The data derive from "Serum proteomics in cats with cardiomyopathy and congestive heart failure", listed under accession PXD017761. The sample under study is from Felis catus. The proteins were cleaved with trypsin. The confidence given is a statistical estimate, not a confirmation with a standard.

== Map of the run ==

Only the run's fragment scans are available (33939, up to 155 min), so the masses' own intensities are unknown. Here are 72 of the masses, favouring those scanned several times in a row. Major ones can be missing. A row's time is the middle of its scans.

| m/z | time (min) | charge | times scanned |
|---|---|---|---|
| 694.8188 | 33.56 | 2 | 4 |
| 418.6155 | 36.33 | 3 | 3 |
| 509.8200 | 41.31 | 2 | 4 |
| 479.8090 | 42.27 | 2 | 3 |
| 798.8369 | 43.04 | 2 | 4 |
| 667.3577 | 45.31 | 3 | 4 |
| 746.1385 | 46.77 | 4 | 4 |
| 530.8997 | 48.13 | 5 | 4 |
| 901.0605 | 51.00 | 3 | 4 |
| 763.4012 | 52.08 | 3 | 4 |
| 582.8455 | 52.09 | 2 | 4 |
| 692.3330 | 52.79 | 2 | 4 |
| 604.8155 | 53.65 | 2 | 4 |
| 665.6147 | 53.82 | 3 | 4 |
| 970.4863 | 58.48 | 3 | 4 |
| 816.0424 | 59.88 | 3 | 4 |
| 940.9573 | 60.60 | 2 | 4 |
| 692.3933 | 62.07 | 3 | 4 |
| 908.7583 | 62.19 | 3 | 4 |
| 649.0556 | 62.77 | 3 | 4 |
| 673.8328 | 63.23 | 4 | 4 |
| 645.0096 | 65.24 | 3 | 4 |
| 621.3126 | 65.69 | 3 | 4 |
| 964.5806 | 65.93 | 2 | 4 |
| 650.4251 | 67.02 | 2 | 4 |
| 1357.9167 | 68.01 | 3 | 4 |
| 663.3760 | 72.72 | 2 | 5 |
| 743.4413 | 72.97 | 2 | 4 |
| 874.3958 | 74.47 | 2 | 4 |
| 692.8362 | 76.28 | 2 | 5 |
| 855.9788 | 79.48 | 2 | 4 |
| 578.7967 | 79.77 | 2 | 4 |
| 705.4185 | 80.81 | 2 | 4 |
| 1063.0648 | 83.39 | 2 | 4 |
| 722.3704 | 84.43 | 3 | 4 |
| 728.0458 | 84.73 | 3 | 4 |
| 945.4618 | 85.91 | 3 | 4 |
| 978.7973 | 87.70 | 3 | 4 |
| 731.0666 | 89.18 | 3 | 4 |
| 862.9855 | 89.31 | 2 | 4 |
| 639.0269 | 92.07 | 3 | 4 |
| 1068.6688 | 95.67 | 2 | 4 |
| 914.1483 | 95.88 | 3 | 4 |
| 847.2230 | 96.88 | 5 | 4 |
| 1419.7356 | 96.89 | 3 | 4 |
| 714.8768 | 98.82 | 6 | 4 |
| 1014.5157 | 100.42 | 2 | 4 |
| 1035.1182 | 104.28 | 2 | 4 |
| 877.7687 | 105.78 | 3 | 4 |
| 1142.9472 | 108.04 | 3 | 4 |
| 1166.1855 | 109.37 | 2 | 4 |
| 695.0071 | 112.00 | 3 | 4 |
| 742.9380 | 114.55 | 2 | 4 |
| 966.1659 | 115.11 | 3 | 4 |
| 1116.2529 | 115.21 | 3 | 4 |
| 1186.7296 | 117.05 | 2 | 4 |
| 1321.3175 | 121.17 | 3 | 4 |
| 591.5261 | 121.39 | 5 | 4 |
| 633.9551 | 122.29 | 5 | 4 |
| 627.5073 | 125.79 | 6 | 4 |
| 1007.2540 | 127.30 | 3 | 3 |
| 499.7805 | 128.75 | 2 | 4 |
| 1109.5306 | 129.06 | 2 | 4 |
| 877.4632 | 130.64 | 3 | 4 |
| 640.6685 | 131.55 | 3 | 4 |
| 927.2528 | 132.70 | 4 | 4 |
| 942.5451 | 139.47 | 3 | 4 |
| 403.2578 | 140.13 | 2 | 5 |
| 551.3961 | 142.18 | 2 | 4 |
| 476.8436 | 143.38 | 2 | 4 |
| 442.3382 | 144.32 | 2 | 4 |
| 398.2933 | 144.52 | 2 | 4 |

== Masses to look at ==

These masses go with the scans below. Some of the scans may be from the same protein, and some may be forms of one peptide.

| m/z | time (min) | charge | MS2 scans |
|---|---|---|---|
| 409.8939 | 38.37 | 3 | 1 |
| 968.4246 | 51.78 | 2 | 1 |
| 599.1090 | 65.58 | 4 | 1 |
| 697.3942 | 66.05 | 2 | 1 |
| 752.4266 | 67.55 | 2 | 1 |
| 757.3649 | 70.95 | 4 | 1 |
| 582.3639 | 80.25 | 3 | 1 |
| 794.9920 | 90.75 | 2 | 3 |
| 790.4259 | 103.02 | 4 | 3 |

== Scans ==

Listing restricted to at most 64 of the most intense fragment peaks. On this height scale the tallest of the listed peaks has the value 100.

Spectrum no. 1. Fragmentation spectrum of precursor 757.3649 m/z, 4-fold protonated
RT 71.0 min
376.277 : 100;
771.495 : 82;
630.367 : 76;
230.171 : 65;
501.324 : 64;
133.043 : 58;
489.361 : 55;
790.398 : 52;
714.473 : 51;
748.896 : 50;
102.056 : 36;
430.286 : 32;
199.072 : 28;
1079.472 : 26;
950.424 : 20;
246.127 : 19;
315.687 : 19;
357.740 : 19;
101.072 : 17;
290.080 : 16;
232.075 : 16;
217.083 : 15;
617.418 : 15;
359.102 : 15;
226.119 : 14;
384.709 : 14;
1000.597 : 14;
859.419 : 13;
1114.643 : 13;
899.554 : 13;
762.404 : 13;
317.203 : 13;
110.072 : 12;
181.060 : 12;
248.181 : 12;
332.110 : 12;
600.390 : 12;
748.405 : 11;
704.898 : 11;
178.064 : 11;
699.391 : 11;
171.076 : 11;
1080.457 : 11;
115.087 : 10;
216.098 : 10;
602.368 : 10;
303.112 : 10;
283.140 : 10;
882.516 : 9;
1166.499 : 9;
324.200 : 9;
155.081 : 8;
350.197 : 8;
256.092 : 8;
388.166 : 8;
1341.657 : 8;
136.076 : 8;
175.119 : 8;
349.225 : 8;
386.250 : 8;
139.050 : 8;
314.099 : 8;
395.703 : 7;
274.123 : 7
Suggested sequence: [+229.1629]-SLAEC[+57.0215]C[+57.0215]ESEDSAAC[+57.0215]INTQGPQLK[+229.1629], 99%
From: Vitamin D-binding protein (GC, A0ABI7XRM3)
Fragment annotation:
- 376.277: y1
- 771.495: y5
- 630.367: b4
- 230.171: intact tag
- 501.324: b3
- 133.043: immonium C(cam)
- 489.361: y2
- 790.398: b5
- 714.473: y4
- 102.056: immonium E
- 430.286: b2
- 199.072: internal ES-H2O
- 1079.472: b7
- 950.424: b6
- 246.127: internal C[+57.0215]I-CO
- 357.740: y4++
- 101.072: immonium Q
- 290.080: internal EC[+57.0215]
- 232.075: internal AC[+57.0215]
- 217.083: internal ES
- 617.418: y3
- 226.119: internal PQ
- 1000.597: y7
- 1114.643: y8
- 899.554: y6
- 762.404: a5
- 317.203: b1
- 332.110: internal SED
- 600.390: y3-NH3
- 216.098: internal NT
- 602.368: a4
- 303.112: internal AAC[+57.0215]
- 283.140: internal QGP
- 1166.499: b8
- 155.081: internal GP
- 388.166: internal C[+57.0215]IN
- 349.225: y4-NH3++
- 386.250: y5++
- 314.099: internal SED-H2O
- 274.123: internal C[+57.0215]I

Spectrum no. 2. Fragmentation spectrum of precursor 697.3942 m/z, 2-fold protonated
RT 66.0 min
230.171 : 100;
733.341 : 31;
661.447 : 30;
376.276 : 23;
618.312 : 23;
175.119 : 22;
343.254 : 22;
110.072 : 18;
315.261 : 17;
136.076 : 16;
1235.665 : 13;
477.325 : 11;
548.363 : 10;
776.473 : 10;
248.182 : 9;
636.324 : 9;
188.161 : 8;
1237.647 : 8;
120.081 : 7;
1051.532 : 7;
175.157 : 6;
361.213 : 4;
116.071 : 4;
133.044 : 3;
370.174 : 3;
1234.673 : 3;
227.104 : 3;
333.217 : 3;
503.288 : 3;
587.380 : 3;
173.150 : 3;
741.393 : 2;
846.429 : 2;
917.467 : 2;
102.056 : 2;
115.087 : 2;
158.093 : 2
Suggested sequence: [+229.1629]-IC[+57.0215]DN[+0.9840]LATK[+229.1629], 99%
From: Vitamin D-binding protein (GC, A0ABI7XRM3)
Fragment annotation:
- 230.171: intact tag
- 733.341: b4
- 661.447: y4
- 376.276: y1
- 618.312: b3
- 343.254: b1
- 315.261: a1
- 477.325: y2
- 548.363: y3
- 776.473: y5
- 1051.532: y7
- 133.044: immonium C(cam)
- 503.288: b2
- 846.429: b5
- 917.467: b6

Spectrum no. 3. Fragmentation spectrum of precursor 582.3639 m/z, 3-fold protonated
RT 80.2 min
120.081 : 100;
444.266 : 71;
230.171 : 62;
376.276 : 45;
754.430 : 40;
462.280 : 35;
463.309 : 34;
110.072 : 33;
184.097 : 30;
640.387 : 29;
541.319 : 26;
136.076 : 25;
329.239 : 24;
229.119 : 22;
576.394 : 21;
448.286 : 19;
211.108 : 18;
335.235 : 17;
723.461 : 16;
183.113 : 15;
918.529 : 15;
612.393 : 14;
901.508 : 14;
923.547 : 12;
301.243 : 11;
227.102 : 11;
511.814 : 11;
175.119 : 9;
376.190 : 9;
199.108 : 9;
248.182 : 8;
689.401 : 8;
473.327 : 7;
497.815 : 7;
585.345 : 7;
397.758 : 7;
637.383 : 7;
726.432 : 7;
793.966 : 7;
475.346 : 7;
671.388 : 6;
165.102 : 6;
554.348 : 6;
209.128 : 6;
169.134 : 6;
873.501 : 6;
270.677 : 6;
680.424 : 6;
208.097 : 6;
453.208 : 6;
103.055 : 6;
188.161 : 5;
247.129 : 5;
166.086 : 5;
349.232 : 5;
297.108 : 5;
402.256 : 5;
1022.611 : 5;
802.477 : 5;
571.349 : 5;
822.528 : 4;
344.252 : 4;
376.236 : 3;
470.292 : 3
Suggested sequence: [+229.1629]-RTPLPEVFLSK[+229.1629], 99%
From: Vitamin D-binding protein (GC, A0ABI7XRM3)
Fragment annotation:
- 120.081: immonium F
- 230.171: intact tag
- 376.276: y1
- 462.280: b6++
- 463.309: y2
- 576.394: y3
- 723.461: y4
- 923.547: b6
- 511.814: b7++
- 376.190: internal EVF
- 585.345: b8++
- 397.758: b5++
- 680.424: b4-NH3
- 349.232: b4++
- 1022.611: b7
- 822.528: y5
- 470.292: b2-NH3

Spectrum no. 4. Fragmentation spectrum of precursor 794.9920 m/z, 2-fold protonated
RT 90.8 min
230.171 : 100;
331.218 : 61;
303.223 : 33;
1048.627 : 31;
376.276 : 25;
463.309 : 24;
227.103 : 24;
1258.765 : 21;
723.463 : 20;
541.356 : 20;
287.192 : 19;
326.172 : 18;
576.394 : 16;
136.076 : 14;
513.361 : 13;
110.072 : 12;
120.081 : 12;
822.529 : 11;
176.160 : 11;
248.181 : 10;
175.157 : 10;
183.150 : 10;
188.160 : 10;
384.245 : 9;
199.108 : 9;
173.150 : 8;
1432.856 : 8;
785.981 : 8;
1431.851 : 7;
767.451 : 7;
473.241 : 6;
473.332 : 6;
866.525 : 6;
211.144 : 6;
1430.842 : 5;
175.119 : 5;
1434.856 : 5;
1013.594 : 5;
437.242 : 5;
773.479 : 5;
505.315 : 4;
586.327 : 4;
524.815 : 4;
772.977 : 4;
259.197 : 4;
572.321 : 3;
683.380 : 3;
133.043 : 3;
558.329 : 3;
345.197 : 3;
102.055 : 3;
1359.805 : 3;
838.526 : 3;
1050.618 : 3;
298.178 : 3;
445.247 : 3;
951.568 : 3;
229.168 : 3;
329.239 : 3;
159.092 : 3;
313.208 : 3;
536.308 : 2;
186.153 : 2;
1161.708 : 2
Relative to scan 3, the neutral mass is about 156.10 Da lighter. Shared peaks include scan 3's y1, y2, y3, y4 and y5. Shifted by that mass: that scan's b6 to 767.451 (b5 here), b7 to 866.525 (b6 here).
Suggested sequence: [+229.1629]-TPLPEVFLSK[+229.1629], 99%
From: Vitamin D-binding protein (GC, A0ABI7XRM3)
Fragment annotation:
- 230.171: intact tag
- 331.218: b1
- 303.223: a1
- 1048.627: y7
- 376.276: y1
- 463.309: y2
- 227.103: internal PE
- 1258.765: y9
- 723.463: y4
- 541.356: b3
- 326.172: internal PEV
- 576.394: y3
- 513.361: a3
- 120.081: immonium F
- 822.529: y5
- 183.150: internal PL-CO
- 199.108: internal PE-CO
- 785.981: precursor-H2O++
- 767.451: b5
- 473.241: internal PEVF
- 866.525: b6
- 211.144: internal PL
- 1013.594: b7
- 437.242: internal PLPE
- 586.327: internal PEVFL
- 524.815: y7++
- 683.380: internal PLPEVF
- 102.055: immonium E
- 838.526: a6
- 951.568: y6
- 536.308: internal PLPEV
- 1161.708: y8

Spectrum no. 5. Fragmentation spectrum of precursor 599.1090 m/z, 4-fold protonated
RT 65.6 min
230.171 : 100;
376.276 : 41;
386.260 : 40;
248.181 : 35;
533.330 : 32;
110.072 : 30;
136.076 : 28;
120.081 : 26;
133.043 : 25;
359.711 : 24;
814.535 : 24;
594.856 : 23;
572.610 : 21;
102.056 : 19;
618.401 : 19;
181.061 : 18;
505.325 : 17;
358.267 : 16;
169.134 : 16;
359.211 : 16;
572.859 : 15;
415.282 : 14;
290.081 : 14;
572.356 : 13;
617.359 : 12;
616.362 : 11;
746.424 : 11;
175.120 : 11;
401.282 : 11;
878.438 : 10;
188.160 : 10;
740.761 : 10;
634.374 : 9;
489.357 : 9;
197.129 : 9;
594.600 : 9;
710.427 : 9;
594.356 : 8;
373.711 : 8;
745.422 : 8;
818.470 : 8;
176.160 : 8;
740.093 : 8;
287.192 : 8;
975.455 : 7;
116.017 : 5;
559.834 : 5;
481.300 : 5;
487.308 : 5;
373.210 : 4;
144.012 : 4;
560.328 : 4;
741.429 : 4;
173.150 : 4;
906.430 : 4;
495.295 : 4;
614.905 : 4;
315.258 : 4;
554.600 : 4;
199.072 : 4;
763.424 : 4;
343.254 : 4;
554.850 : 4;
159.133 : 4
Suggested sequence: unassigned

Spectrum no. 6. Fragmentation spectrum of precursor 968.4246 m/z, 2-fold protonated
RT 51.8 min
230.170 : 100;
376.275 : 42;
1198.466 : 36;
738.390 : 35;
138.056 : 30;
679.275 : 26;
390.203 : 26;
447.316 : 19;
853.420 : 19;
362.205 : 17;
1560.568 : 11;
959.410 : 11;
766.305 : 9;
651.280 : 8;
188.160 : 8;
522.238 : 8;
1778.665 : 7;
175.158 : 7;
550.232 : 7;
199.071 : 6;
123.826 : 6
Suggested sequence: [+229.1629]-C[+57.0215]C[+57.0215]ESTSEDC[+57.0215]MAK[+229.1629], 99%
From: Vitamin D-binding protein (GC, A0ABI7XRM3)
Fragment annotation:
- 230.170: intact tag
- 376.275: y1
- 1198.466: b8
- 738.390: y4
- 679.275: b3
- 390.203: b1
- 447.316: y2
- 853.420: y5
- 362.205: a1
- 1560.568: b11
- 959.410: precursor-H2O++
- 766.305: b4
- 651.280: a3
- 522.238: a2
- 550.232: b2

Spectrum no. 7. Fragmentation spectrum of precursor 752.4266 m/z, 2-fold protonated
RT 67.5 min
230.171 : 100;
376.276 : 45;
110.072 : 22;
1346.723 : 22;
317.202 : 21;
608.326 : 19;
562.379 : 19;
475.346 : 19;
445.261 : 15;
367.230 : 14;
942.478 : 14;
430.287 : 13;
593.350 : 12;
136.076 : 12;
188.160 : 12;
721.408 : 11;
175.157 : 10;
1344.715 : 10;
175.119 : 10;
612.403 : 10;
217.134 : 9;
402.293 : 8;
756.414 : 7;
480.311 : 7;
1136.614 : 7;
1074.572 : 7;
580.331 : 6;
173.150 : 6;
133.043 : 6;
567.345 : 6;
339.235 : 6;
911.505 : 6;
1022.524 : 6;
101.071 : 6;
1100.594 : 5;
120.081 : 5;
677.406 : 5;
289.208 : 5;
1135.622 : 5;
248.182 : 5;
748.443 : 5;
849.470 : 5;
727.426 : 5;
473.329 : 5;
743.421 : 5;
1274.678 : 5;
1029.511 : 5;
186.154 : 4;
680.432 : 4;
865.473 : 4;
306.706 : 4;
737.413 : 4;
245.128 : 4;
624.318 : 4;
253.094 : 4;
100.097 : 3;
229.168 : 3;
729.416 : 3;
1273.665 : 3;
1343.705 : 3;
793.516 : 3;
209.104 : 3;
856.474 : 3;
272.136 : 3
Suggested sequence: [+229.1629]-HLSLLTTMSNR with an M+2 precursor, 80% or another sequence or form, 20%
From: Vitamin D-binding protein (GC, A0ABI7XRM3), if the peptide is right
Fragment annotation:
- 230.171: intact tag
- 110.072: immonium H
- 367.230: b1
- 175.119: y1
- 480.311: b2
- 567.345: b3
- 339.235: a1
- 1022.524: y9
- 1135.622: y10
- 680.432: b4
- 793.516: b5
- 272.136: y2-NH3

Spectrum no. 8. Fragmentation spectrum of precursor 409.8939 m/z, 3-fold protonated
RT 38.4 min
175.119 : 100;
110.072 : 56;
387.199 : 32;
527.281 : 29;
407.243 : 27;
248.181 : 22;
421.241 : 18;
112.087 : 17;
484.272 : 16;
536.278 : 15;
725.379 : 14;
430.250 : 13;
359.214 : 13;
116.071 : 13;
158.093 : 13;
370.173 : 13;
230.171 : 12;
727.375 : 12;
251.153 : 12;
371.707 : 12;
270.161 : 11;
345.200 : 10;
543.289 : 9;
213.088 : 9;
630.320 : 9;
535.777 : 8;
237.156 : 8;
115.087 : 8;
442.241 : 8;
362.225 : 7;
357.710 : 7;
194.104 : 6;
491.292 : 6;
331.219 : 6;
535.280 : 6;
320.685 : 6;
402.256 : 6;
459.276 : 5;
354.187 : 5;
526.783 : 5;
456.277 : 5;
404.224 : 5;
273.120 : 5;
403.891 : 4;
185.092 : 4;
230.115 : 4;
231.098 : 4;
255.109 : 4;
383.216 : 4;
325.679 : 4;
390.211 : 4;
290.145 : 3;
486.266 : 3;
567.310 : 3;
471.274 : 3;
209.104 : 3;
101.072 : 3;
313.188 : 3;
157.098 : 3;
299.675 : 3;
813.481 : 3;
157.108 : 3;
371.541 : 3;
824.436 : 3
Suggested sequence: [+229.1629]-DRPSGVPDR, 99%
From: Ig lambda variable (A0A291NHD4)
Fragment annotation:
- 175.119: y1
- 387.199: y3
- 527.281: b8++
- 421.241: b6++
- 112.087: immonium R-NH3
- 484.272: b2-NH3
- 725.379: b5-NH3
- 158.093: y1-NH3
- 370.173: y3-NH3
- 230.171: intact tag
- 727.375: y7
- 251.153: b2++
- 371.707: b5++
- 345.200: b1
- 543.289: y5
- 213.088: internal PD
- 630.320: y6
- 442.241: y8++
- 194.104: y3++
- 404.224: precursor-H2O+++ M+1
- 273.120: y2-NH3
- 403.891: precursor-H2O+++
- 185.092: internal PS
- 290.145: y2
- 486.266: y4
- 157.098: internal GV
- 157.108: y1-H2O

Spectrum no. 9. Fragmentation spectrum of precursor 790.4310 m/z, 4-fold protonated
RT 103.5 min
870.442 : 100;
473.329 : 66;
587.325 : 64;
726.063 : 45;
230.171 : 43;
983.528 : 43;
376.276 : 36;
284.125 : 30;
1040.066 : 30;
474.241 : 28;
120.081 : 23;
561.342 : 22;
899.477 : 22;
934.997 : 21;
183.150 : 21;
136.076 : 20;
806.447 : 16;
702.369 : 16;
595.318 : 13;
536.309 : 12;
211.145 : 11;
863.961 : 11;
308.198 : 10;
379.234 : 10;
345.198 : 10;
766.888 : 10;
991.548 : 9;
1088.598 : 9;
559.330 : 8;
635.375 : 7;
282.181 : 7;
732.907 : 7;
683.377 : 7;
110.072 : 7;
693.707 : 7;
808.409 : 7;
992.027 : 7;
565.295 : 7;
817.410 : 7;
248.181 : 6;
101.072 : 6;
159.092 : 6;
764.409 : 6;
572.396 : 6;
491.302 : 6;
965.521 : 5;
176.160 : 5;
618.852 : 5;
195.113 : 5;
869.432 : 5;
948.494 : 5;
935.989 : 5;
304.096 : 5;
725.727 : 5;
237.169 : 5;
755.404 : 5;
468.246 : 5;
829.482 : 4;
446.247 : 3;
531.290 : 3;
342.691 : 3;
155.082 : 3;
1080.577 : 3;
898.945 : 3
Suggested sequence: [+229.1629]-DELPADLPPLAADFVEDK[+229.1629]EVC[+57.0215]K[+229.1629], 75% or another sequence or form, 25%
Fragment annotation:
- 870.442: b6
- 587.325: b3
- 726.063: y15+++
- 230.171: intact tag
- 983.528: b7
- 376.276: y1
- 284.125: internal PAD
- 1040.066: y14++
- 474.241: b2
- 120.081: immonium F
- 561.342: y5++
- 899.477: y11++
- 934.997: y12++
- 183.150: internal LP-CO
- 806.447: y9++
- 536.309: y2
- 211.145: internal LP
- 863.961: y10++
- 308.198: internal LPP
- 379.234: internal PPLA
- 345.198: b1
- 1088.598: y15++
- 559.330: a3
- 635.375: y3
- 282.181: internal LPA
- 732.907: y8++
- 683.377: y7++
- 693.707: y14+++
- 565.295: internal PPLAAD
- 965.521: b7-H2O
- 618.852: y6++
- 195.113: internal PP
- 468.246: internal PLAAD
- 446.247: a2
- 1080.577: b8

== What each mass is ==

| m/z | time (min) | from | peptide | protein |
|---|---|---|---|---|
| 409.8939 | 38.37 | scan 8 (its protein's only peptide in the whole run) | [+229.1629]-DRPSGVPDR | Ig lambda variable (A0A291NHD4) (rests on one peptide) |
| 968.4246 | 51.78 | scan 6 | [+229.1629]-C[+57.0215]C[+57.0215]ESTSEDC[+57.0215]MAK[+229.1629] | Vitamin D-binding protein (A0ABI7XRM3) |
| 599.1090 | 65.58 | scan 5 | unknown | - |
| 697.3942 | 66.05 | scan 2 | [+229.1629]-IC[+57.0215]DN[+0.9840]LATK[+229.1629] | Vitamin D-binding protein (A0ABI7XRM3) |
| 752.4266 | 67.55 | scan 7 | [+229.1629]-HLSLLTTMSNR with an M+2 precursor (uncertain) | Vitamin D-binding protein (A0ABI7XRM3), if the peptide is right |
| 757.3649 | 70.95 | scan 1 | [+229.1629]-SLAEC[+57.0215]C[+57.0215]ESEDSAAC[+57.0215]INTQGPQLK[+229.1629] | Vitamin D-binding protein (A0ABI7XRM3) |
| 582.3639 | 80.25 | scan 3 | [+229.1629]-RTPLPEVFLSK[+229.1629] | Vitamin D-binding protein (A0ABI7XRM3) |
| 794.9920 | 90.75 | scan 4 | [+229.1629]-TPLPEVFLSK[+229.1629] | Vitamin D-binding protein (A0ABI7XRM3) |
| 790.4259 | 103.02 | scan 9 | [+229.1629]-DELPADLPPLAADFVEDK[+229.1629]EVC[+57.0215]K[+229.1629] (uncertain) | - |

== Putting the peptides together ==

- Scans 1, 2, 3, 4 and 6: 5 peptides of Vitamin D-binding protein (GC, A0ABI7XRM3). These scans cover residues 265-276, 285-292, 353-363 and 371-393 of its 474 residues. Scan 7 may belong here too.